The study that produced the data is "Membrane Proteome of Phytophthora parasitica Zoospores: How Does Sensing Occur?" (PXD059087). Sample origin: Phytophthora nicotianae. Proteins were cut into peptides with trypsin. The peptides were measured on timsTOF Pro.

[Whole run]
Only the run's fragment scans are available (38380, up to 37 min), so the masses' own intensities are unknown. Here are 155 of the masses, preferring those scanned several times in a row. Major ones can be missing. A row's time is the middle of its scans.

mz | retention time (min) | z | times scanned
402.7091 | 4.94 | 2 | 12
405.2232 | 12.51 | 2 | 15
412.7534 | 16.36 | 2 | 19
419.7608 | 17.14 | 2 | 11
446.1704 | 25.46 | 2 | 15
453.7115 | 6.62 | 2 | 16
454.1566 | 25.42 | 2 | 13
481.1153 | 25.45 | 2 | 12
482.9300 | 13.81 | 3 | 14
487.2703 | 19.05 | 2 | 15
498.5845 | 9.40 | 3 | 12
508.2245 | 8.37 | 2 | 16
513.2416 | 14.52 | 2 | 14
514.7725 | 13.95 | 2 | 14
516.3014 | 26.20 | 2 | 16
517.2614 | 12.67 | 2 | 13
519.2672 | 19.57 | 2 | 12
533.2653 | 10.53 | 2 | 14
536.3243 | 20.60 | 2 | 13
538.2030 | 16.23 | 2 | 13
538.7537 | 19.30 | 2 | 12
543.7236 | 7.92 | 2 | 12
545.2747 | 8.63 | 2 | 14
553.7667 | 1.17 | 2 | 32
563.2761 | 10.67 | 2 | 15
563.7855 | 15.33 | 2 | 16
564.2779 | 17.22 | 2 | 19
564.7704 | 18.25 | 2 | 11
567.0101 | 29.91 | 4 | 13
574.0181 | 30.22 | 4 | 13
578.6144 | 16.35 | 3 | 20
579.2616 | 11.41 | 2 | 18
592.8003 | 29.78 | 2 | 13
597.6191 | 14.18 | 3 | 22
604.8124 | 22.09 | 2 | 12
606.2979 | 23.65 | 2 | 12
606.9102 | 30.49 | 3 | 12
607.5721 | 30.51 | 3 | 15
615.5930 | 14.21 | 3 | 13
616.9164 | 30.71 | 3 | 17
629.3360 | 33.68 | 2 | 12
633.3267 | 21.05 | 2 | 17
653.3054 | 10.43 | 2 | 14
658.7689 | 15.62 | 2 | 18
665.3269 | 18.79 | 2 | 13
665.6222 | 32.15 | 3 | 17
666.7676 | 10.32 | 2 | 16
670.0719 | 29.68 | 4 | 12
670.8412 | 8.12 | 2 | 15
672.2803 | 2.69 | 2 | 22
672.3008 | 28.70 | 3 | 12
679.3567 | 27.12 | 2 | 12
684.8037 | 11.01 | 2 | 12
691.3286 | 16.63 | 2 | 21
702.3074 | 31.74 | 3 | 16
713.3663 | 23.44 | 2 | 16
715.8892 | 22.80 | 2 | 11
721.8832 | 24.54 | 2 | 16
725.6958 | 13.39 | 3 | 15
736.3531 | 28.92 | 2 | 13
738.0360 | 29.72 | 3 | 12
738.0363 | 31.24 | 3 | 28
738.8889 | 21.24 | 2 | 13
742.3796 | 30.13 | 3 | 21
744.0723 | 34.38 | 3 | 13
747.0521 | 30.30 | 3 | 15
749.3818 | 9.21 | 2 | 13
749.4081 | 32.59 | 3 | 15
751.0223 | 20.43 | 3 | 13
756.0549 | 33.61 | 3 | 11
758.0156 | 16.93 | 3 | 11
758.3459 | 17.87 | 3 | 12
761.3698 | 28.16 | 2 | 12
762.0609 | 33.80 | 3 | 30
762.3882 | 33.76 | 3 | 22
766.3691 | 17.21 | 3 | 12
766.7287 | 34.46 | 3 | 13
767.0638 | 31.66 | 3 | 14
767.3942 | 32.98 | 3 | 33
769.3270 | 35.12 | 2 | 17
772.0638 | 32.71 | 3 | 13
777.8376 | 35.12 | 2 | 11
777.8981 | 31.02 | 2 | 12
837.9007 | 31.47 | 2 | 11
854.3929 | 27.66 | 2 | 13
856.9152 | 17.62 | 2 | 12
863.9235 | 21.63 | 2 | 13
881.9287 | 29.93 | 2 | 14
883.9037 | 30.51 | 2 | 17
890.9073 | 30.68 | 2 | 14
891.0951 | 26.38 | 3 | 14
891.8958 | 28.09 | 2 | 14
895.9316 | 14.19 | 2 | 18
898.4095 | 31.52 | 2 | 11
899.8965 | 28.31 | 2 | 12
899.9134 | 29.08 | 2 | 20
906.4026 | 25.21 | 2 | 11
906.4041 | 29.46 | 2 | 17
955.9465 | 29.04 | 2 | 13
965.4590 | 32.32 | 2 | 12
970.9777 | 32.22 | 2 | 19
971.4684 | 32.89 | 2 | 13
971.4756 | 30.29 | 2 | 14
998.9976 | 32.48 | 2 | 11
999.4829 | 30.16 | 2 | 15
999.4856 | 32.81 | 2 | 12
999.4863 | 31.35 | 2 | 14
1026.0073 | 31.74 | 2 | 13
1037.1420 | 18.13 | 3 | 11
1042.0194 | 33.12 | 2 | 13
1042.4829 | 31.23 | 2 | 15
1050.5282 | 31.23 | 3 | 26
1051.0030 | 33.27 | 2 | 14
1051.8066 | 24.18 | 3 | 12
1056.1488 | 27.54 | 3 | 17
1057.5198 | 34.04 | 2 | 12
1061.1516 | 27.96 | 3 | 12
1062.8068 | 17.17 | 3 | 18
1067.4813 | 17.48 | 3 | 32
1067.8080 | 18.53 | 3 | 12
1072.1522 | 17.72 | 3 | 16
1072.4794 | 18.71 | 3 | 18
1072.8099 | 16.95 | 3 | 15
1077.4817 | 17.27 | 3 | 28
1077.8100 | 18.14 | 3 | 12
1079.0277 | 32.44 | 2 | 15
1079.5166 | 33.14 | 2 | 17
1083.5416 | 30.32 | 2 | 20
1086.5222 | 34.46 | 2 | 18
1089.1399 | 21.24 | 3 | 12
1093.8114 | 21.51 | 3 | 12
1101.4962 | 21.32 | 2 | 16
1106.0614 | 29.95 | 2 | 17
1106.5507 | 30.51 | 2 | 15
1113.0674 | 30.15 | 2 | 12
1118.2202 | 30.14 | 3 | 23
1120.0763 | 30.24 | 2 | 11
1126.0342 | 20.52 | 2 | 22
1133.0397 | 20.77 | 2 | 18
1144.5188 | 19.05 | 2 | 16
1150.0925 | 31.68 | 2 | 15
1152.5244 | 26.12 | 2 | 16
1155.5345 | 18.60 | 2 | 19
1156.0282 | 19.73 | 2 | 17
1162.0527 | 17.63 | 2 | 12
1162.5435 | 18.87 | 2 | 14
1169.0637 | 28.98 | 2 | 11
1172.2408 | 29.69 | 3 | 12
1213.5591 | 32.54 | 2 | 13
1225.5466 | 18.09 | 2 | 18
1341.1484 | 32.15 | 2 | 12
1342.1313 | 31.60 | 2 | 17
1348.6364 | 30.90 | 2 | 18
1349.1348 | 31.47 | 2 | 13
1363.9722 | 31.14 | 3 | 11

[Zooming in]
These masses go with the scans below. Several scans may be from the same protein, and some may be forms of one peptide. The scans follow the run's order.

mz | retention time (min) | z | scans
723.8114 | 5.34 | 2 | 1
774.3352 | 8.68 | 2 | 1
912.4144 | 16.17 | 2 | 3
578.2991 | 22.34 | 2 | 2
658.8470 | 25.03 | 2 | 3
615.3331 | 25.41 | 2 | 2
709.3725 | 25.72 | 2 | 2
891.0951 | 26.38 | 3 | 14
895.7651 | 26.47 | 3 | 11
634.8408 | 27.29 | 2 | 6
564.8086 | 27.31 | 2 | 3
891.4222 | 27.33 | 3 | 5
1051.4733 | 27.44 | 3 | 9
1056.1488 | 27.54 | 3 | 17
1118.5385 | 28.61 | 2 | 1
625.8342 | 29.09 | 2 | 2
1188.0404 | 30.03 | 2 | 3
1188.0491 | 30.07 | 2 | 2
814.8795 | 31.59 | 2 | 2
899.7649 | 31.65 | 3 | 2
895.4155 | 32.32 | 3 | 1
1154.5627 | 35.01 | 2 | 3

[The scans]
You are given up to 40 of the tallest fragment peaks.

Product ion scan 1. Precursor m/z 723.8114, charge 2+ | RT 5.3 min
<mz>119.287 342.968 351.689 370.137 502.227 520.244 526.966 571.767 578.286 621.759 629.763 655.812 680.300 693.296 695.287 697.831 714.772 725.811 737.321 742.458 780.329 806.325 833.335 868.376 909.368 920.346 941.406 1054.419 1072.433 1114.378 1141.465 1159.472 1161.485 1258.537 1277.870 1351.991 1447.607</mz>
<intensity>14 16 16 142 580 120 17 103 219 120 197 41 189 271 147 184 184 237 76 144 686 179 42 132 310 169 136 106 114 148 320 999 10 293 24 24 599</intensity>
Rank 1: STVSYESNANSC(+57.02)K
Assignment confidence: firm, 99%
Explained peaks: 520.24 is b5-H2O+, 629.76 is y11++, 680.30 is y12++, 693.30 is y6+, 780.33 is y7+, 868.38 is b8+, 909.37 is y8+, 1054.42 is y9-H2O+, 1072.43 is y9+, 1141.47 is y10-H2O+, 1159.47 is y10+, 1258.54 is y11+

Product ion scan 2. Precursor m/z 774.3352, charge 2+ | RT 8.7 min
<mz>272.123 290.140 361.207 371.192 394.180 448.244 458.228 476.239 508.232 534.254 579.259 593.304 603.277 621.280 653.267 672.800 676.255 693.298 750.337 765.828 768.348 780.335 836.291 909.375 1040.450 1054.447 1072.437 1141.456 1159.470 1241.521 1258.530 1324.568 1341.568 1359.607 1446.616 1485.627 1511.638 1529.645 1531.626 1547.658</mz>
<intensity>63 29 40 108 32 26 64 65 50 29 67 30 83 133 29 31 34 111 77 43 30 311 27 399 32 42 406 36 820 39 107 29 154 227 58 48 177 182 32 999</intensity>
Relative to scan 1, the neutral mass is about 101.05 Da heavier. The peaks in common include that scan's y6+, y7+, y8+, y9+, y10+ and y11+.
Rank 1: TSTVSYESNANSC(+57.02)K
Assignment confidence: firm, 99%
Explained peaks: 272.12 is b3-H2O+, 290.14 is b3+, 371.19 is b4-H2O+, 394.18 is y3+, 448.24 is a5+, 458.23 is b5-H2O+, 476.24 is b5+, 579.26 is y5+, 621.28 is b6-H2O+, 693.30 is y6+, 750.34 is b7-H2O+, 765.83 is precursor-NH3++, 768.35 is b7+, 780.34 is y7+, 909.38 is y8+, 1040.45 is b10+, 1072.44 is y9+, 1141.46 is y10-H2O+, 1159.47 is y10+, 1241.52 is b12+, 1258.53 is y11+, 1341.57 is y12-H2O+, 1359.61 is y12+, 1446.62 is y13+, 1547.66 is precursor+

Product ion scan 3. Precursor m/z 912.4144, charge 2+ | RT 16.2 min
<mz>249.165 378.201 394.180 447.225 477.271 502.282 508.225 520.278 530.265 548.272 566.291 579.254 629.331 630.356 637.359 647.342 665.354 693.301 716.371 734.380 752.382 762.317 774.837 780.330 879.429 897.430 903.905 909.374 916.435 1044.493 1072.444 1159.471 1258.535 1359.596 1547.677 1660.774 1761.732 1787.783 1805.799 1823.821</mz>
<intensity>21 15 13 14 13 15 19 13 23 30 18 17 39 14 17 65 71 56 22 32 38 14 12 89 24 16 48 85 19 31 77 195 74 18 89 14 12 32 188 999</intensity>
Against scan 2, this peptide measures about 276.16 Da heavier. Shared peaks include scan 2's y5+, y6+, y7+, y8+, y9+, y10+, y11+ and y12+. Moved by the same mass: scan 2's b3+ to 566.29 (b5+ here), b5+ to 752.38 (b7+ here), b7+ to 1044.49 (b9+ here).
Rank 1: YLTSTVSYESNANSC(+57.02)K
Assignment confidence: firm, 99%
Explained peaks: 378.20 is b3+, 394.18 is y3+, 447.23 is b4-H2O+, 508.23 is y4+, 548.27 is b5-H2O+, 566.29 is b5+, 579.25 is y5+, 637.36 is a6+, 647.34 is b6-H2O+, 665.35 is b6+, 693.30 is y6+, 734.38 is b7-H2O+, 752.38 is b7+, 762.32 is y7-H2O+, 780.33 is y7+, 897.43 is b8-H2O+, 903.91 is precursor-NH3++, 909.37 is y8+, 1044.49 is b9+, 1072.44 is y9+, 1159.47 is y10+, 1258.54 is y11+, 1359.60 is y12+, 1547.68 is y14+, 1660.77 is y15+, 1823.82 is precursor+

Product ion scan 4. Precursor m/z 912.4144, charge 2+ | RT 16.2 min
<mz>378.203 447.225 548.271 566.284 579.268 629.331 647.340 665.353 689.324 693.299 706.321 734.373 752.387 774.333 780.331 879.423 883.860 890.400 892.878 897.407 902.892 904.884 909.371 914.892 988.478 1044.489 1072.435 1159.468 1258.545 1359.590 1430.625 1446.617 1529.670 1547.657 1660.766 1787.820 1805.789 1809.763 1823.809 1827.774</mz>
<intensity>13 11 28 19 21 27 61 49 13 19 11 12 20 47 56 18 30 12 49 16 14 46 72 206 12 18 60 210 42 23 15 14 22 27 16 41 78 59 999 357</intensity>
Same precursor as scan 3 and at about the same time. Recurring here: that scan's y7+, y8+, y9+, y10+, y11+, y12+, y14+ and y15+.
Rank 1: YLTSTVSYESNANSC(+57.02)K
Assignment confidence: firm, 99%
Explained peaks: 378.20 is b3+, 447.23 is b4-H2O+, 548.27 is b5-H2O+, 566.28 is b5+, 647.34 is b6-H2O+, 665.35 is b6+, 693.30 is y6+, 734.37 is b7-H2O+, 752.39 is b7+, 774.33 is y14++, 780.33 is y7+, 909.37 is y8+, 1044.49 is b9+, 1072.44 is y9+, 1159.47 is y10+, 1258.55 is y11+, 1359.59 is y12+, 1430.63 is b13+, 1446.62 is y13+, 1529.67 is y14-H2O+, 1547.66 is y14+, 1660.77 is y15+, 1823.81 is precursor+

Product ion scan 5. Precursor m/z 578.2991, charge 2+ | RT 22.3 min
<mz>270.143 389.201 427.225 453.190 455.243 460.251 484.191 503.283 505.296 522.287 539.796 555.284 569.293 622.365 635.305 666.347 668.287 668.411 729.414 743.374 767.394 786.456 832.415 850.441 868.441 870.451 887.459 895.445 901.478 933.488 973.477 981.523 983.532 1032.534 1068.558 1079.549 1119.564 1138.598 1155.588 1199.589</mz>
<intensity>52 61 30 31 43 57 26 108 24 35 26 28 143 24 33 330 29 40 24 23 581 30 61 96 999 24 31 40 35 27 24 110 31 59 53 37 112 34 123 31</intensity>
Rank 1: SSITTYLADGK
Assignment confidence: firm, 99%
Explained peaks: 270.14 is b3-H2O+, 389.20 is b4+, 503.28 is y5+, 569.29 is precursor-H2O++, 635.31 is b6-H2O+, 666.35 is y6+, 767.39 is y7+, 868.44 is y8+, 981.52 is y9+, 1068.56 is y10+, 1155.59 is precursor+

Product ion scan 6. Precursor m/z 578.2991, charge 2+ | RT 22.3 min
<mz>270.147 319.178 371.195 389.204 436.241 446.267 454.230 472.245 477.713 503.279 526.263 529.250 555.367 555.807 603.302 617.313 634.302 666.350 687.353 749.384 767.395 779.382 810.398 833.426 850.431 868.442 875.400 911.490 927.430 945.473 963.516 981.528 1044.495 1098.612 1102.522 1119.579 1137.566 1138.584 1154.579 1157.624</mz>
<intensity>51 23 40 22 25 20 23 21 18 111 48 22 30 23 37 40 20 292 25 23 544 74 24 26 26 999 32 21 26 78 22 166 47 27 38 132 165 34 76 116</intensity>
Same precursor as scan 5 and at about the same time. The peaks in common include scan 5's b4+, y5+, y6+, y7+, y8+ and y9+.
Rank 1: SSITTYLADGK
Assignment confidence: firm, 99%
Explained peaks: 270.15 is b3-H2O+, 371.20 is b4-H2O+, 389.20 is b4+, 472.25 is b5-H2O+, 503.28 is y5+, 666.35 is y6+, 749.38 is y7-H2O+, 767.40 is y7+, 850.43 is y8-H2O+, 868.44 is y8+, 963.52 is y9-H2O+, 981.53 is y9+

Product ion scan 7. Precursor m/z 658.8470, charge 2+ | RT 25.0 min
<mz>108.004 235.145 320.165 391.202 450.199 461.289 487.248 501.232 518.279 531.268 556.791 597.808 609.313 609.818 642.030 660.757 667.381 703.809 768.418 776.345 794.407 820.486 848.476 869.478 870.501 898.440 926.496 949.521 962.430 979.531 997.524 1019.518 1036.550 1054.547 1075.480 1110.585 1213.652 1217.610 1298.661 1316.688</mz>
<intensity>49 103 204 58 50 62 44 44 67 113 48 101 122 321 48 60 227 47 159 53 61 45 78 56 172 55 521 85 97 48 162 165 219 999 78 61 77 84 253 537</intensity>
Rank 1: VYGAGTTPLHLTS
Assignment confidence: firm, 99%
Explained peaks: 235.15 is a2+, 320.17 is b3+, 391.20 is b4+, 461.29 is PLHL internal, 609.31 is y12++, 667.38 is y6+, 768.42 is y7+, 869.48 is y8+, 926.50 is y9+, 979.53 is y10-H2O+, 997.52 is b10+, 1036.55 is y11-H2O+, 1054.55 is y11+, 1110.59 is b11+, 1217.61 is y12+, 1316.69 is precursor+

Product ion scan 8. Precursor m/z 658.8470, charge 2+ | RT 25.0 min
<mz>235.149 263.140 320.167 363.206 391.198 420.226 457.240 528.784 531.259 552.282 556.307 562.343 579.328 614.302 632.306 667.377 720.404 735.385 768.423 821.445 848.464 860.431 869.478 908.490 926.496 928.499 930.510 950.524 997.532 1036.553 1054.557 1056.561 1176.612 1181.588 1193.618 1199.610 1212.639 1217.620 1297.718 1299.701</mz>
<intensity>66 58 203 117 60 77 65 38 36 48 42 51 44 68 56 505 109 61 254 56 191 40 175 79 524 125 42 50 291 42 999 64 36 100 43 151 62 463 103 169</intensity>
Same precursor as scan 7 and at about the same time. Recurring here: scan 7's b4+, y6+, y7+, y8+, y9+, y11+ and y12+.
Rank 1: VYGAGTTPLHLTS
Assignment confidence: firm, 99%
Explained peaks: 263.14 is b2+, 363.21 is a4+, 391.20 is b4+, 457.24 is y4+, 531.26 is b6-H2O+, 632.31 is b7-H2O+, 667.38 is y6+, 768.42 is y7+, 869.48 is y8+, 908.49 is y9-H2O+, 926.50 is y9+, 997.53 is y10+, 1036.55 is y11-H2O+, 1054.56 is y11+, 1193.62 is b12-H2O+, 1199.61 is y12-H2O+, 1217.62 is y12+

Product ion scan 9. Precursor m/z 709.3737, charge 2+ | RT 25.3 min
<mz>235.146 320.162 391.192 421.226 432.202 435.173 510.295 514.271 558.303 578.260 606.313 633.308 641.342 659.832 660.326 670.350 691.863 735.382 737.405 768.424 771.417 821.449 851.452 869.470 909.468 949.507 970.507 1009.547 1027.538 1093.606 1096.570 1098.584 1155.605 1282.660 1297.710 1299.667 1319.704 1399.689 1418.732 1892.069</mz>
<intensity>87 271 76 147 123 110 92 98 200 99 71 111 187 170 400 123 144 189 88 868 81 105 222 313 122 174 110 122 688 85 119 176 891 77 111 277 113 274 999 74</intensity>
Compared with scan 7, this peptide measures about 101.05 Da heavier. Shared peaks include that scan's b3+ and b4+. Shifted by that mass, divided by the ion's charge: that scan's y6+ to 768.42 (y7+ here), y7+ to 869.47 (y8+ here), y9+ to 1027.54 (y10+ here), y11+ to 1155.61 (y12+ here), y12++ to 659.83 (y13++ here).
Rank 1: VYGAGTTPLHLTST
Assignment confidence: firm, 99%
Explained peaks: 235.15 is a2+, 320.16 is b3+, 391.19 is b4+, 421.23 is y4+, 514.27 is y10++, 606.31 is b12++, 659.83 is y13++, 768.42 is y7+, 851.45 is y8-H2O+, 869.47 is y8+, 970.51 is y9+, 1009.55 is y10-H2O+, 1027.54 is y10+, 1098.58 is y11+, 1155.61 is y12+

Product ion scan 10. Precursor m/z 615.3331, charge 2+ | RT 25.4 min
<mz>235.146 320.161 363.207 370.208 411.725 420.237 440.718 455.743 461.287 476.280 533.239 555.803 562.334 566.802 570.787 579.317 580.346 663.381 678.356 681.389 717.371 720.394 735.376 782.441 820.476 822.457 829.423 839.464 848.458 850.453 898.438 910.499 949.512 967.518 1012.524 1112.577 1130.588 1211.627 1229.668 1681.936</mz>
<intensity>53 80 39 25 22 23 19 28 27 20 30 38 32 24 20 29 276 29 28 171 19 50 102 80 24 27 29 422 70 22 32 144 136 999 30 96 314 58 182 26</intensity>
Against scan 7, the neutral mass is about 87.03 Da lighter. Shared peaks include scan 7's b3+. Shifted by that mass: that scan's y6+ to 580.35 (y5+ here), y7+ to 681.39 (y6+ here), y8+ to 782.44 (y7+ here), y9+ to 839.46 (y8+ here), y11+ to 967.52 (y10+ here).
Rank 1: VYGAGTTPLHLT
Assignment confidence: firm, 99%
Explained peaks: 235.15 is a2+, 320.16 is b3+, 370.21 is y3+, 420.24 is y8++, 461.29 is PLHL internal, 555.80 is b11++, 562.33 is y5-H2O+, 580.35 is y5+, 663.38 is y6-H2O+, 681.39 is y6+, 782.44 is y7+, 839.46 is y8+, 910.50 is y9+, 949.51 is y10-H2O+, 967.52 is y10+, 1112.58 is y11-H2O+, 1130.59 is y11+

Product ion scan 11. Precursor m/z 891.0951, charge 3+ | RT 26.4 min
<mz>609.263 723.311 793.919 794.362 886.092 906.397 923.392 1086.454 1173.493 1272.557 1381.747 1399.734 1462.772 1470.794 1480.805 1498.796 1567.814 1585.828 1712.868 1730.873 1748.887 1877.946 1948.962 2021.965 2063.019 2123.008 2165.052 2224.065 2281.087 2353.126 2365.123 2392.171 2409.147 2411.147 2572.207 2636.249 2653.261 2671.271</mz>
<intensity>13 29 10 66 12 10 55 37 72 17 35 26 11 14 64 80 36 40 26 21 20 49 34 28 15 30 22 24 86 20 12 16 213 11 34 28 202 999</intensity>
Compared with scan 9, the neutral mass is about 1253.53 Da heavier. Shifted by that mass: scan 9's y7+ to 2021.97 (y18+ here), y8+ to 2123.01 (y19+ here), y9+ to 2224.07 (y20+ here), y10+ to 2281.09 (y21+ here), y12+ to 2409.15 (y23+ here).
Rank 1: VYGAGTTPLHLTSTVSYEANTNSC(+57.02)K
Assignment confidence: firm, 99%
Explained peaks: 609.26 is y5+, 723.31 is y6+, 923.39 is y8+, 1086.45 is y9+, 1173.49 is y10+, 1272.56 is y11+, 1399.73 is b14+, 1470.79 is a15+, 1498.80 is b15+, 1567.81 is b16-H2O+, 1585.83 is b16+, 1730.87 is b17-H2O+, 1748.89 is b17+, 1877.95 is b18+, 1948.96 is b19+, 2021.97 is y18+, 2063.02 is b20+, 2123.01 is y19+, 2224.07 is y20+, 2281.09 is y21+, 2365.12 is b23+, 2409.15 is y23+, 2572.21 is y24+, 2671.27 is precursor+

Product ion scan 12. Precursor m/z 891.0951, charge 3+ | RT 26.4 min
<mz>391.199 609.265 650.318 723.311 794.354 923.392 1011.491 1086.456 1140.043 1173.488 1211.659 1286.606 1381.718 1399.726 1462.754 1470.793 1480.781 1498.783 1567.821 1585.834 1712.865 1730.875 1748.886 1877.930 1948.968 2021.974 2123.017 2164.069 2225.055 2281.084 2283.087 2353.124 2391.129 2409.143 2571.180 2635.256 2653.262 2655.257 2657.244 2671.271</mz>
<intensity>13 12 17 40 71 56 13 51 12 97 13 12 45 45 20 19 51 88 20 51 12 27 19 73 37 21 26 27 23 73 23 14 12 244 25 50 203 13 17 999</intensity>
Same precursor as scan 11 and at about the same time. The peaks in common include scan 11's y6+, y8+, y9+, y10+, y18+, y19+, y21+ and y23+.
Rank 1: VYGAGTTPLHLTSTVSYEANTNSC(+57.02)K
Assignment confidence: firm, 99%
Explained peaks: 391.20 is b4+, 609.27 is y5+, 650.32 is b7+, 723.31 is y6+, 794.35 is y7+, 923.39 is y8+, 1011.49 is y18++, 1086.46 is y9+, 1173.49 is y10+, 1211.66 is b12+, 1286.61 is y24++, 1381.72 is b14-H2O+, 1399.73 is b14+, 1470.79 is a15+, 1480.78 is b15-H2O+, 1498.78 is b15+, 1567.82 is b16-H2O+, 1585.83 is b16+, 1730.88 is b17-H2O+, 1748.89 is b17+, 1877.93 is b18+, 1948.97 is b19+, 2021.97 is y18+, 2123.02 is y19+, 2164.07 is b21+, 2281.08 is y21+, 2391.13 is y23-H2O+, 2409.14 is y23+, 2671.27 is precursor+

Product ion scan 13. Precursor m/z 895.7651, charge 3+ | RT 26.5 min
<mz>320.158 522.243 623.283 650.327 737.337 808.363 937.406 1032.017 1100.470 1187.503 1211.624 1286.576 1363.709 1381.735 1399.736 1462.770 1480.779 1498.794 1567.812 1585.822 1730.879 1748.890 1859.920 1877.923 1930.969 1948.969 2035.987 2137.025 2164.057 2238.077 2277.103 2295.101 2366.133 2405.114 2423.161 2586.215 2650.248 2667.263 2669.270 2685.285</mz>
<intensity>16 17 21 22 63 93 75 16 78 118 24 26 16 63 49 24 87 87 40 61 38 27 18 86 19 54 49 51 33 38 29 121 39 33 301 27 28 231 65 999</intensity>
Against scan 11, the neutral mass is about 14.01 Da heavier. Shared peaks include scan 11's b14+, b15+, b16+, b17+, b18+ and b19+. Moved by the same mass: that scan's y5+ to 623.28, y8+ to 937.41, y9+ to 1100.47, y10+ to 1187.50, y11+ to 1286.58.
Rank 1: VYGAGTTPLHLTSTVSYEANTNSC(+71.04)K
Assignment confidence: fair, 70%
Explained peaks: 320.16 is b3+, 623.28 is y5+, 808.36 is y7+, 937.41 is y8+, 1032.02 is b20++, 1100.47 is y9+, 1187.50 is y10+, 1286.58 is y11+, 1399.74 is b14+, 1480.78 is b15-H2O+, 1498.79 is b15+, 1567.81 is b16-H2O+, 1585.82 is b16+, 1730.88 is b17-H2O+, 1748.89 is b17+, 1859.92 is b18-H2O+, 1877.92 is b18+, 1930.97 is b19-H2O+, 1948.97 is b19+, 2035.99 is y18+, 2137.03 is y19+, 2164.06 is b21+, 2238.08 is y20+, 2277.10 is y21-H2O+, 2295.10 is y21+, 2366.13 is y22+, 2423.16 is y23+, 2586.22 is y24+, 2685.29 is precursor+

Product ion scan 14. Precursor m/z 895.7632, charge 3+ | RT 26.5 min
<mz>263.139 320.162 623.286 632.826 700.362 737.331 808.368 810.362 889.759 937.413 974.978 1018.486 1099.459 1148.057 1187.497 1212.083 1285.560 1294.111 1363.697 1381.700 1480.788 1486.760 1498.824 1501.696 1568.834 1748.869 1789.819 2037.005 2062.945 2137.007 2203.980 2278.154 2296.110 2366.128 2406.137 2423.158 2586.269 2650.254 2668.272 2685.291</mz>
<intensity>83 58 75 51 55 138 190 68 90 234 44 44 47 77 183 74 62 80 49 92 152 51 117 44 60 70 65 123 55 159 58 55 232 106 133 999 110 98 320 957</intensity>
Rank 1: VYGAGTTPLHLTSTVSYEANTNSC(+71.04)K
Assignment confidence: speculative, 35%
Explained peaks: 263.14 is b2+, 320.16 is b3+, 623.29 is y5+, 700.36 is b14++, 737.33 is y6+, 808.37 is y7+, 889.76 is precursor-H2O+++, 937.41 is y8+, 974.98 is b19++, 1018.49 is y18++, 1148.06 is y21++, 1187.50 is y10+, 1212.08 is y23++, 1381.70 is b14-H2O+, 1480.79 is b15-H2O+, 1748.87 is b17+, 2137.01 is y19+, 2366.13 is y22+, 2406.14 is y23-NH3+, 2423.16 is y23+, 2685.29 is precursor+

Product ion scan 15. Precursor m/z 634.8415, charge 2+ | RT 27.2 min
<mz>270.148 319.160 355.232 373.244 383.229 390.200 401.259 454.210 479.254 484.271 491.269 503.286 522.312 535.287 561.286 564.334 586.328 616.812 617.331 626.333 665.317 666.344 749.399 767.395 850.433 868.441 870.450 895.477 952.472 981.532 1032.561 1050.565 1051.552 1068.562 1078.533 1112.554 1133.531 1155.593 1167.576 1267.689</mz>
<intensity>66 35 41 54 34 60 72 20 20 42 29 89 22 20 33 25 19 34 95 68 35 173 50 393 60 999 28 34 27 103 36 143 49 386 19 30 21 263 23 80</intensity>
Against scan 5, this peptide measures about 113.08 Da heavier. Shared peaks include scan 5's y5+, y6+, y7+, y8+, y9+ and y10+.
Rank 1: LSSITTYLADGK
Assignment confidence: firm, 99%
Explained peaks: 270.15 is b3-H2O+, 319.16 is y3+, 383.23 is b4-H2O+, 390.20 is y4+, 479.25 is ITTY internal, 484.27 is b5-H2O+, 491.27 is y9++, 503.29 is y5+, 626.33 is precursor-NH3++, 666.34 is y6+, 767.40 is y7+, 850.43 is y8-H2O+, 868.44 is y8+, 981.53 is y9+, 1050.57 is y10-H2O+, 1068.56 is y10+, 1155.59 is y11+

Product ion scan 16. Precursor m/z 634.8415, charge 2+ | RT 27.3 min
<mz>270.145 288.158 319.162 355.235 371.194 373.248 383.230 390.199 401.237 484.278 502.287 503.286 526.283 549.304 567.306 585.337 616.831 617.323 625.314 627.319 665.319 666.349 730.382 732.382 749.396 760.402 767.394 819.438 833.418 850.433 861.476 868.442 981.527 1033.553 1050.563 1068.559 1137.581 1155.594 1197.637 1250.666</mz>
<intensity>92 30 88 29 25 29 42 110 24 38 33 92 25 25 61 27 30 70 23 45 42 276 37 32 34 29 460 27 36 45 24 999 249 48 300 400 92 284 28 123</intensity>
Same precursor as scan 15 and at about the same time. Recurring here: scan 15's y4+, y5+, y6+, y7+, y8+, y9+, y10+ and y11+.
Rank 1: LSSITTYLADGK
Assignment confidence: firm, 99%
Explained peaks: 270.15 is b3-H2O+, 288.16 is b3+, 319.16 is y3+, 373.25 is a4+, 383.23 is b4-H2O+, 390.20 is y4+, 401.24 is b4+, 484.28 is b5-H2O+, 502.29 is b5+, 503.29 is y5+, 666.35 is y6+, 767.39 is y7+, 850.43 is y8-H2O+, 861.48 is b8-H2O+, 868.44 is y8+, 981.53 is y9+, 1068.56 is y10+, 1137.58 is y11-H2O+, 1155.59 is y11+

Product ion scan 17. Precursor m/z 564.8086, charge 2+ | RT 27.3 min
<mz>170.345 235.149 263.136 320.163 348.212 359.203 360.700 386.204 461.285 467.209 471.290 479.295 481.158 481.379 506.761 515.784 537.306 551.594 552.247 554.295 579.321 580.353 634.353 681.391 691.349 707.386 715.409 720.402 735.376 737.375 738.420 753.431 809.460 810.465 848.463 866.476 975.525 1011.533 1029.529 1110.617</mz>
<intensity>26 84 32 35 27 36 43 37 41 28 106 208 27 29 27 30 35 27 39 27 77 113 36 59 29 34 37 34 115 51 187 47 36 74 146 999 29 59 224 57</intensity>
Against scan 10, the neutral mass is about 101.05 Da lighter. The peaks in common include scan 10's b3+. Shifted by that mass: scan 10's y5+ to 479.30 (y4+ here), y6+ to 580.35 (y5+ here), y7+ to 681.39 (y6+ here), y8+ to 738.42 (y7+ here), y9+ to 809.46 (y8+ here).
Rank 1: VYGAGTTPLHL
Assignment confidence: firm, 99%
Explained peaks: 263.14 is b2+, 320.16 is b3+, 360.70 is y7-H2O++, 461.29 is y4-H2O+, 479.30 is y4+, 580.35 is y5+, 681.39 is y6+, 720.40 is y7-H2O+, 738.42 is y7+, 809.46 is y8+, 848.46 is y9-H2O+, 866.48 is y9+, 1011.53 is y10-H2O+, 1029.53 is y10+

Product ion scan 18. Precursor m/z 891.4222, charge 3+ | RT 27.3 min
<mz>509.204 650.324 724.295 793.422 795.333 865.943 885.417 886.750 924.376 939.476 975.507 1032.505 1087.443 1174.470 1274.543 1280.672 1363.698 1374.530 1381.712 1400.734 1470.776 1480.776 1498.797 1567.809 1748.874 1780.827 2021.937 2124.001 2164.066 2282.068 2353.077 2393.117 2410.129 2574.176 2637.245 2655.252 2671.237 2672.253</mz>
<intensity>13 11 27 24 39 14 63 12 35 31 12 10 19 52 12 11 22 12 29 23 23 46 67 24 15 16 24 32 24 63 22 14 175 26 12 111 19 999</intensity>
Compared with scan 11, the neutral mass is about 0.98 Da heavier. The peaks in common include that scan's b15+. Moved by the same mass: that scan's y6+ to 724.30, y8+ to 924.38, y9+ to 1087.44, y10+ to 1174.47, y19+ to 2124.00.
Rank 1: VYGAGTTPLHLTSTVSYEANTN(+0.98)SC(+57.02)K
Assignment confidence: fair, 70%
Also possible: VYGAGTTPLHLTSTVSYEAN(+0.98)TNSC(+57.02)K (speculative, 15%)
Same sequence; the site is what is uncertain.
Explained peaks, taking the likeliest candidate: 509.20 is y4+, 724.30 is y6+, 793.42 is b16++, 795.33 is y7+, 865.94 is b17-H2O++, 885.42 is precursor-H2O+++, 924.38 is y8+, 939.48 is b18++, 1087.44 is y9+, 1174.47 is y10+, 1280.67 is b13-H2O+, 1381.71 is b14-H2O+, 1480.78 is b15-H2O+, 1498.80 is b15+, 1567.81 is b16-H2O+, 2124.00 is y19+, 2164.07 is b21+, 2282.07 is y21+, 2393.12 is y23-NH3+, 2410.13 is y23+, 2672.25 is precursor+

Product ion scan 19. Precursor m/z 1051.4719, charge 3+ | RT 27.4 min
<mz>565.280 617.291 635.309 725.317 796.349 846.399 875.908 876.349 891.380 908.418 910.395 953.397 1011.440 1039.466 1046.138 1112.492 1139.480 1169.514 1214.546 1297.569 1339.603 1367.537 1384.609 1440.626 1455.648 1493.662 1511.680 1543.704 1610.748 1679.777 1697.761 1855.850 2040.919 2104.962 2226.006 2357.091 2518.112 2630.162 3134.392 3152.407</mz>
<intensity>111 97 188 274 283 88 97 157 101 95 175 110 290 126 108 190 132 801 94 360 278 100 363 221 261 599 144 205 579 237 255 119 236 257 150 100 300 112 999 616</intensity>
Rank 1: TYADALC(+57.02)GTGETVTAVSASQGTTNAC(+57.02)TTDTK
Assignment confidence: firm, 99%
Explained peaks: 565.28 is y5+, 617.29 is b6-H2O+, 635.31 is b6+, 725.32 is y6+, 796.35 is y7+, 910.40 is y8+, 953.40 is b9+, 1011.44 is y9+, 1112.49 is y10+, 1139.48 is b11+, 1169.51 is y11+, 1297.57 is y12+, 1339.60 is b13+, 1384.61 is y13+, 1440.63 is b14+, 1455.65 is y14+, 1493.66 is b15-H2O+, 1511.68 is b15+, 1610.75 is b16+, 1679.78 is b17-H2O+, 1697.76 is b17+, 1855.85 is b19+, 2040.92 is b21+, 2226.01 is b23-NH3+, 2357.09 is b24+, 2518.11 is y25+, 3152.41 is precursor+

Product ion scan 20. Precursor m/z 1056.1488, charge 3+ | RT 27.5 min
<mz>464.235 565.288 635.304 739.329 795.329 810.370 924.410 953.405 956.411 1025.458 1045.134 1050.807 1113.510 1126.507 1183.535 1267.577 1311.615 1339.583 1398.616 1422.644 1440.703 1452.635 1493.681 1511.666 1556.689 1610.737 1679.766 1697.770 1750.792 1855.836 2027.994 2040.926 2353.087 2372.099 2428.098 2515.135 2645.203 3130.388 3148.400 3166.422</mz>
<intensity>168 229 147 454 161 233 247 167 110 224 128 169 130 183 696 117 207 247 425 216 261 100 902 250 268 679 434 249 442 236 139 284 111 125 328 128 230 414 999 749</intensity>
Against scan 19, the neutral mass is about 14.03 Da heavier. Recurring here: scan 19's b9+, b13+, b15+, b16+, b17+, b19+, b21+ and y5+. Shifted by that mass: that scan's y7+ to 810.37, y8+ to 924.41, y9+ to 1025.46, y10+ to 1126.51, y11+ to 1183.54.
Rank 1: TYADALC(+57.02)GTGETVTAVSASQGTTNAC(+71.04)TTDTK
Assignment confidence: good, 90%
Explained peaks: 464.24 is y4+, 565.29 is y5+, 635.30 is b6+, 739.33 is y6+, 795.33 is b7+, 810.37 is y7+, 924.41 is y8+, 953.41 is b9+, 1025.46 is y9+, 1126.51 is y10+, 1183.54 is y11+, 1339.58 is b13+, 1398.62 is y13+, 1452.64 is y14-NH3+, 1511.67 is b15+, 1556.69 is y15+, 1610.74 is b16+, 1679.77 is b17-H2O+, 1697.77 is b17+, 1750.79 is b18-H2O+, 1855.84 is b19+, 2040.93 is b21+, 2372.10 is y24+, 2428.10 is b25+, 2645.20 is y26+, 3166.42 is precursor+

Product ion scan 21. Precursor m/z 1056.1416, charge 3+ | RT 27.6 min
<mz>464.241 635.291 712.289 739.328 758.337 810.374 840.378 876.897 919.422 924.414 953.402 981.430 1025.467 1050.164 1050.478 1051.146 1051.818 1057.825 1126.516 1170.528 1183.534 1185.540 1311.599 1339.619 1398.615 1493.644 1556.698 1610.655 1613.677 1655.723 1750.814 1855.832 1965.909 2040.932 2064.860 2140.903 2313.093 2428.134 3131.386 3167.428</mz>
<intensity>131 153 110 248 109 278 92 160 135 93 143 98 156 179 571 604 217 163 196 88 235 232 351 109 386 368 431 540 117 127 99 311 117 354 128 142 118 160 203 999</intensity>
Rank 1: TYADALC(+57.02)GTGETVTAVSASQGTTNAC(+71.04)TTDTK
Assignment confidence: tentative, 40%
Explained peaks: 464.24 is y4+, 635.29 is b6+, 739.33 is y6+, 810.37 is y7+, 924.41 is y8+, 953.40 is b9+, 1025.47 is y9+, 1050.16 is precursor-H2O+++, 1050.48 is precursor-NH3+++, 1126.52 is y10+, 1183.53 is y11+, 1311.60 is y12+, 1339.62 is b13+, 1398.62 is y13+, 1493.64 is b15-H2O+, 1556.70 is y15+, 1655.72 is y16+, 1750.81 is b18-H2O+, 1855.83 is b19+, 1965.91 is b20-H2O+, 2040.93 is b21+, 2428.13 is b25+

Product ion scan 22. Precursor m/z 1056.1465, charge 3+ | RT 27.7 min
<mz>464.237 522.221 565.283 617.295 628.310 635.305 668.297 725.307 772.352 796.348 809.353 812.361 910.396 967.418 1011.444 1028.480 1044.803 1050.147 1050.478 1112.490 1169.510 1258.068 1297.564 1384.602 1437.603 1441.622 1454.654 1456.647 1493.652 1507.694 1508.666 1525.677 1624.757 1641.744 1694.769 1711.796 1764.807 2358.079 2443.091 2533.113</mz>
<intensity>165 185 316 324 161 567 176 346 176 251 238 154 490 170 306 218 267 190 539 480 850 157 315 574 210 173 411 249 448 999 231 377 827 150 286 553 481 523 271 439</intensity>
The same precursor as scan 20 and at about the same time. A modification may sit on another residue here, which would move the fragments between the two sites. The peaks in common include scan 20's b6+, y4+ and y5+.
Rank 1: TYADALC(+71.04)GTGETVTAVSASQGTTNAC(+57.02)TTDTK
Assignment confidence: good, 90%
Explained peaks: 464.24 is y4+, 522.22 is b5+, 565.28 is y5+, 617.30 is b6-H2O+, 635.31 is b6+, 725.31 is y6+, 796.35 is y7+, 809.35 is b7+, 812.36 is y16-H2O++, 910.40 is y8+, 967.42 is b9+, 1011.44 is y9+, 1050.15 is precursor-H2O+++, 1050.48 is precursor-NH3+++, 1112.49 is y10+, 1169.51 is y11+, 1297.56 is y12+, 1384.60 is y13+, 1454.65 is b14+, 1525.68 is b15+, 1624.76 is b16+, 1641.74 is y16+, 1694.77 is y17-H2O+, 1711.80 is b17+, 1764.81 is b18-H2O+, 2358.08 is y24+

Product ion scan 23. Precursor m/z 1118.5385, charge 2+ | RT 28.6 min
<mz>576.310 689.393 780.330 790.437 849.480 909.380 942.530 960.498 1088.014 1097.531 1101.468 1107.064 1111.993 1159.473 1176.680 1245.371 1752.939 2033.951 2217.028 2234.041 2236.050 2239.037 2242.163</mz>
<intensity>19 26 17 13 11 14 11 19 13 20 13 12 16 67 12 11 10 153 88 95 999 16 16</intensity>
Against scan 3, the neutral mass is about 412.25 Da heavier. Shared peaks include that scan's y7+, y8+ and y10+. Shifted by that mass: that scan's b3+ to 790.44 (b7+ here).
Rank 1: TTPLYLTSTVSYESNANSC(+57.02)K
Assignment confidence: good, 90%
Explained peaks: 576.31 is b5+, 689.39 is b6+, 780.33 is y7+, 790.44 is b7+, 909.38 is y8+, 960.50 is b9-H2O+, 1159.47 is y10+, 2033.95 is y18+, 2236.05 is precursor+

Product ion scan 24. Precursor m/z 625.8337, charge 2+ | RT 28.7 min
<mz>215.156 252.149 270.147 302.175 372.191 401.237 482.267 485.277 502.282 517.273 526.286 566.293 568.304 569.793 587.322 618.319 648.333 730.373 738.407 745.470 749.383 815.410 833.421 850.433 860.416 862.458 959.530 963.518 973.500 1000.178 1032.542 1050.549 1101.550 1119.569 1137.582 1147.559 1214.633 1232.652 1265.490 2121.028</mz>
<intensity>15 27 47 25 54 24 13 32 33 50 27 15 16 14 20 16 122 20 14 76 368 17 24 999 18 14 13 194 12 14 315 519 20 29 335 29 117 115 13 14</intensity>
Compared with scan 15, this peptide measures about 18.02 Da lighter. Moved by the same mass: that scan's y4+ to 372.19, y5+ to 485.28, y6+ to 648.33, y7+ to 749.38, y8+ to 850.43.
Rank 1: LSSITTYLAD(-18.01)GK
Assignment confidence: good, 85%
Explained peaks: 270.15 is b3-H2O+, 372.19 is y4+, 401.24 is b4+, 482.27 is y9++, 485.28 is y5+, 502.28 is b5+, 517.27 is y10-NH3++, 648.33 is y6+, 749.38 is y7+, 850.43 is y8+, 963.52 is y9+, 1032.54 is y10-H2O+, 1050.55 is y10+, 1119.57 is y11-H2O+, 1137.58 is y11+

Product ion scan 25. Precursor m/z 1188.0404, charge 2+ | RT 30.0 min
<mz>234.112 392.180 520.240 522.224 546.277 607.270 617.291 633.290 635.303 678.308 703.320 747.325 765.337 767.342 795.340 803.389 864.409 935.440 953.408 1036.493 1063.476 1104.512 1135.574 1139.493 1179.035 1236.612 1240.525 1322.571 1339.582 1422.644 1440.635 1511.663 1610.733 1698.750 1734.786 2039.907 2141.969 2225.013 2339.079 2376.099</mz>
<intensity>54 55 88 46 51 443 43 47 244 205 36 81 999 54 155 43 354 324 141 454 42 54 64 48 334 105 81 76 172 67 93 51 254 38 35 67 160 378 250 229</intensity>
Compared with scan 19, this peptide measures about 777.33 Da lighter. The peaks in common include that scan's b6+, b9+, b13+, b14+, b15+ and b16+. Moved by the same mass: scan 19's y9+ to 234.11 (y2+ here), y11+ to 392.18 (y4+ here), y12+ to 520.24 (y5+ here), y13+ to 607.27 (y6+ here), y14+ to 678.31 (y7+ here).
Rank 1: TYADALC(+57.02)GTGETVTAVSASQGTTN
Assignment confidence: firm, 99%
Explained peaks: 234.11 is y2+, 392.18 is y4+, 520.24 is y5+, 522.22 is b5+, 607.27 is y6+, 617.29 is b6-H2O+, 635.30 is b6+, 678.31 is y7+, 747.33 is y8-H2O+, 765.34 is y8+, 767.34 is a7+, 795.34 is b7+, 864.41 is y9+, 935.44 is y10+, 953.41 is b9+, 1036.49 is y11+, 1135.57 is y12+, 1179.04 is precursor-H2O++, 1236.61 is y13+, 1240.53 is b12+, 1339.58 is b13+, 1422.64 is y15+, 1440.64 is b14+, 1511.66 is b15+, 1610.73 is b16+, 2039.91 is y21+, 2141.97 is b22+, 2225.01 is b23-H2O+

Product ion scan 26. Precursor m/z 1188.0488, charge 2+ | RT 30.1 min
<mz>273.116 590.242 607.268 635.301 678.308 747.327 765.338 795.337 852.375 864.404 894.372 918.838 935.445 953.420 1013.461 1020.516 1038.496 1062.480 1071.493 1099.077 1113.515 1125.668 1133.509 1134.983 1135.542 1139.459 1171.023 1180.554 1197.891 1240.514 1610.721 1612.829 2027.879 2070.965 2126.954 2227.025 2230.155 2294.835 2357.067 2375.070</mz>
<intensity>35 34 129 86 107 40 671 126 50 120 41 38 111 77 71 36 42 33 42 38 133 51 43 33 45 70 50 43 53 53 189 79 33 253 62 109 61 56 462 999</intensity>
Same precursor as scan 25 and at about the same time. The peaks in common include scan 25's b9+, b12+, b16+, y6+, y7+, y8+, y9+ and y10+.
Rank 1: TYADALC(+57.02)GTGETVTAVSASQGTTN
Assignment confidence: good, 90%
Explained peaks: 590.24 is y6-NH3+, 607.27 is y6+, 635.30 is b6+, 678.31 is y7+, 747.33 is y8-H2O+, 765.34 is y8+, 795.34 is b7+, 864.40 is y9+, 935.45 is y10+, 953.42 is b9+, 1135.54 is y12+, 1139.46 is b11+, 1240.51 is b12+, 1610.72 is b16+, 2375.07 is precursor+

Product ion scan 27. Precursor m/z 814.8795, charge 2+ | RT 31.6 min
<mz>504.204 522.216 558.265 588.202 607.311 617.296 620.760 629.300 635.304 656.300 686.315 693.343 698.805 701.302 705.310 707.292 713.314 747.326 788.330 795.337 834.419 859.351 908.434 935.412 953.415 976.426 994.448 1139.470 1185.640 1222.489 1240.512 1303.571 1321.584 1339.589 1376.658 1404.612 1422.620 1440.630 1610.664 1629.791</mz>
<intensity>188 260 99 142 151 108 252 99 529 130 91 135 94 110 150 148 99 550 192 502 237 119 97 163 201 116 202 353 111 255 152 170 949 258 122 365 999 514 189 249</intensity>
Relative to scan 25, this peptide measures about 746.32 Da lighter. Shared peaks include that scan's b5+, b6+, b7+, b9+, b12+, b13+ and b14+.
Rank 1: TYADALC(+57.02)GTGETVTAV
Assignment confidence: firm, 99%
Explained peaks: 504.20 is b5-H2O+, 522.22 is b5+, 607.31 is a6+, 617.30 is b6-H2O+, 635.30 is b6+, 795.34 is b7+, 834.42 is y9+, 953.42 is b9+, 976.43 is y10-H2O+, 994.45 is y10+, 1139.47 is b11+, 1222.49 is b12-H2O+, 1240.51 is b12+, 1321.58 is b13-H2O+, 1339.59 is b13+, 1422.62 is b14-H2O+, 1440.63 is b14+

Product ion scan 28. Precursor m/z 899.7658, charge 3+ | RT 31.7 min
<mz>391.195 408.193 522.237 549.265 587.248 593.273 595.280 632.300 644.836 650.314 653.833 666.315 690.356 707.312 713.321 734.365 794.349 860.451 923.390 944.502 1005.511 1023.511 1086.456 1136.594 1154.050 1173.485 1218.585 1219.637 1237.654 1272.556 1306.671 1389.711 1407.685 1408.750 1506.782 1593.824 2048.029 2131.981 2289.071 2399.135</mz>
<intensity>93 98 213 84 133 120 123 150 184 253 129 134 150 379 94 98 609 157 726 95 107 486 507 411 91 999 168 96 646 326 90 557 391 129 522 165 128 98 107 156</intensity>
Rank 1: VYGAGTTPLYLTSTVSYESNANSC(+71.04)K
Assignment confidence: fair, 75%
Explained peaks: 391.20 is b4+, 408.19 is y3+, 522.24 is y4+, 549.27 is b6+, 587.25 is y10++, 593.27 is y5+, 632.30 is b7-H2O+, 650.31 is b7+, 707.31 is y6+, 794.35 is y7+, 860.45 is b9+, 923.39 is y8+, 1005.51 is b10-H2O+, 1023.51 is b10+, 1086.46 is y9+, 1136.59 is b11+, 1154.05 is y21++, 1173.49 is y10+, 1219.64 is b12-H2O+, 1237.65 is b12+, 1272.56 is y11+, 1306.67 is b13-H2O+, 1506.78 is b15-H2O+, 1593.82 is b16-H2O+, 2131.98 is y19-NH3+, 2289.07 is y21-H2O+

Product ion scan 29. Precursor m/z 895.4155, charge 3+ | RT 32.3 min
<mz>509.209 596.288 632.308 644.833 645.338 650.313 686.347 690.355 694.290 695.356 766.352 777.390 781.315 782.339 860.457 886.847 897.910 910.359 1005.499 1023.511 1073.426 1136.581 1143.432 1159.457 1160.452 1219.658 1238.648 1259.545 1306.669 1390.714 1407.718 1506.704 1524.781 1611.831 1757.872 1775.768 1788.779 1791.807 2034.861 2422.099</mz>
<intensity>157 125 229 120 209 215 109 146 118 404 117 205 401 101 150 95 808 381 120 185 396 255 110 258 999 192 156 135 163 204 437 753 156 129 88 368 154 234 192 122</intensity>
Rank 1: VYGAGTTPLYLTSTVSYESNAN(+0.98)SC(+57.02)K
Assignment confidence: good, 85%
Also possible: VYGAGTTPLYLTSTVSYESN(+0.98)ANSC(+57.02)K (speculative, 10%)
Same sequence; the site is what is uncertain.
Explained peaks, taking the likeliest candidate: 509.21 is y4+, 632.31 is b7-H2O+, 650.31 is b7+, 694.29 is y6+, 781.32 is y7+, 860.46 is b9+, 910.36 is y8+, 1005.50 is b10-H2O+, 1023.51 is b10+, 1073.43 is y9+, 1136.58 is b11+, 1143.43 is y10-NH3+, 1160.45 is y10+, 1219.66 is b12-H2O+, 1259.55 is y11+, 1306.67 is b13-H2O+, 1407.72 is b14-H2O+, 1524.78 is b15+, 1611.83 is b16+, 2422.10 is y23+

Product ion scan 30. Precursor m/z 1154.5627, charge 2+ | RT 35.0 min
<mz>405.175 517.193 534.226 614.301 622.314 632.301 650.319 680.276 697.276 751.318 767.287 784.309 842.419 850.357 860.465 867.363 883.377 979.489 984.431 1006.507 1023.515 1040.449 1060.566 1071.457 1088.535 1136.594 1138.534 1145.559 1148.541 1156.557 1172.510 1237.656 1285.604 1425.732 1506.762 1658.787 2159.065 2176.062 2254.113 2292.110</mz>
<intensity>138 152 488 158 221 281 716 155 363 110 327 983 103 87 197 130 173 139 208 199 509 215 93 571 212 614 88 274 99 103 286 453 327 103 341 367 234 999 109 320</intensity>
Relative to scan 29, this peptide measures about 376.11 Da lighter. Shared peaks include that scan's b7+, b9+, b10+ and b11+.
Rank 1: VYGAGTTPLYLTSTVSYESNAN
Assignment confidence: firm, 99%
Explained peaks: 405.18 is y4+, 517.19 is y5-NH3+, 534.23 is y5+, 632.30 is b7-H2O+, 650.32 is b7+, 697.28 is y6+, 767.29 is y7-NH3+, 784.31 is y7+, 860.47 is b9+, 883.38 is y8+, 984.43 is y9+, 1023.52 is b10+, 1071.46 is y10+, 1136.59 is b11+, 1145.56 is precursor-H2O++, 1172.51 is y11+, 1237.66 is b12+, 1285.60 is y12+, 1425.73 is b14+, 1506.76 is b15-H2O+, 1658.79 is y15+, 2176.06 is b21+

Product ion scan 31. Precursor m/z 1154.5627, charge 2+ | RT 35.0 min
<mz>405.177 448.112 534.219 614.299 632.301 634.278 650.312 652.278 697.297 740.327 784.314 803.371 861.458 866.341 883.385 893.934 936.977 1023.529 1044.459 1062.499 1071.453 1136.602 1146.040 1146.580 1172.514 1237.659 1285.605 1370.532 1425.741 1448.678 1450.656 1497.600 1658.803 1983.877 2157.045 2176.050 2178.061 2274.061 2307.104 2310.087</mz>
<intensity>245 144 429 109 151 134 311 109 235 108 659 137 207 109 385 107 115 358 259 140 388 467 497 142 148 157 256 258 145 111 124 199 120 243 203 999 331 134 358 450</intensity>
The same precursor as scan 30 and at about the same time. Shared peaks include scan 30's y4+, y5+, y7+, y8+, y10+, y11+, y12+ and y15+.
Rank 1: VYGAGTTPLYLTSTVSYESNAN
Assignment confidence: good, 90%
Explained peaks: 405.18 is y4+, 534.22 is y5+, 632.30 is b7-H2O+, 650.31 is b7+, 697.30 is y6+, 784.31 is y7+, 866.34 is y8-NH3+, 883.39 is y8+, 1023.53 is b10+, 1071.45 is y10+, 1136.60 is b11+, 1146.04 is precursor-NH3++, 1172.51 is y11+, 1237.66 is b12+, 1285.61 is y12+, 1425.74 is b14+, 1448.68 is y13+, 1658.80 is y15+, 2176.05 is b21+

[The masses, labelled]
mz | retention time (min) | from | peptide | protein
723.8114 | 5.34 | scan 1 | STVSYESNANSC(+57.02)K | Uncharacterized protein (A0A0W8CW84)
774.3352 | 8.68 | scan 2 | TSTVSYESNANSC(+57.02)K | Uncharacterized protein (A0A0W8CW84)
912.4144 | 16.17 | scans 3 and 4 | YLTSTVSYESNANSC(+57.02)K | Uncharacterized protein (A0A0W8CW84)
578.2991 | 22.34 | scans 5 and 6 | SSITTYLADGK | Uncharacterized protein (A0A0W8CW84)
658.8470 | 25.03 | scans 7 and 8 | VYGAGTTPLHLTS | Uncharacterized protein (A0A0W8CW84)
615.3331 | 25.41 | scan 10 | VYGAGTTPLHLT | Uncharacterized protein (A0A0W8CW84)
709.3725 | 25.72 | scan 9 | VYGAGTTPLHLTST | Uncharacterized protein (A0A0W8CW84)
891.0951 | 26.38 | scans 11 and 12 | VYGAGTTPLHLTSTVSYEANTNSC(+57.02)K | Uncharacterized protein (A0A0W8CW84)
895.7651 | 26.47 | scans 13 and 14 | VYGAGTTPLHLTSTVSYEANTNSC(+71.04)K (uncertain) | Uncharacterized protein (A0A0W8CW84), if the peptide is right
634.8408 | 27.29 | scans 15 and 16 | LSSITTYLADGK | Uncharacterized protein (A0A0W8CW84)
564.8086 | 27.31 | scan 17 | VYGAGTTPLHL | Uncharacterized protein (A0A0W8CW84)
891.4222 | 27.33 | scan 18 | VYGAGTTPLHLTSTVSYEANTN(+0.98)SC(+57.02)K (site uncertain) | Uncharacterized protein (A0A0W8CW84)
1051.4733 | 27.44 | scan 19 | TYADALC(+57.02)GTGETVTAVSASQGTTNAC(+57.02)TTDTK | Uncharacterized protein (A0A0W8CW84)
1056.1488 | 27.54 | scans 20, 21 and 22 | TYADALC(+71.04)GTGETVTAVSASQGTTNAC(+57.02)TTDTK | Uncharacterized protein (A0A0W8CW84)
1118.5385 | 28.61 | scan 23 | TTPLYLTSTVSYESNANSC(+57.02)K | Uncharacterized protein (A0A0W8CW84)
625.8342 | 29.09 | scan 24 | LSSITTYLAD(-18.01)GK | Uncharacterized protein (A0A0W8CW84)
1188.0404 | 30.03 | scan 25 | TYADALC(+57.02)GTGETVTAVSASQGTTN | Uncharacterized protein (A0A0W8CW84)
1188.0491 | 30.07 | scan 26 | TYADALC(+57.02)GTGETVTAVSASQGTTN | Uncharacterized protein (A0A0W8CW84)
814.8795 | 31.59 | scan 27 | TYADALC(+57.02)GTGETVTAV | Uncharacterized protein (A0A0W8CW84)
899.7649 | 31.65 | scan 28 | VYGAGTTPLYLTSTVSYESNANSC(+71.04)K (uncertain) | Uncharacterized protein (A0A0W8CW84), if the peptide is right
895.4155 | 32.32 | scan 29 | VYGAGTTPLYLTSTVSYESNAN(+0.98)SC(+57.02)K (site uncertain) | Uncharacterized protein (A0A0W8CW84)
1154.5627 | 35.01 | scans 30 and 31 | VYGAGTTPLYLTSTVSYESNAN | Uncharacterized protein (A0A0W8CW84)

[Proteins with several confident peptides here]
- Scans 1, 2, 3, 4, 5, 6, 7, 8, 9, 10, 11, 12, 15, 16, 17, 18, 19, 20, 22, 23, 24, 25, 26, 27, 29, 30 and 31: 16 peptides of Uncharacterized protein (AM587_10004340, A0A0W8CW84). These scans cover residues 1322-1346, 1417-1428 and 1452-1507 of its 3014 residues. Scans 13, 14, 21 and 28 may belong here too.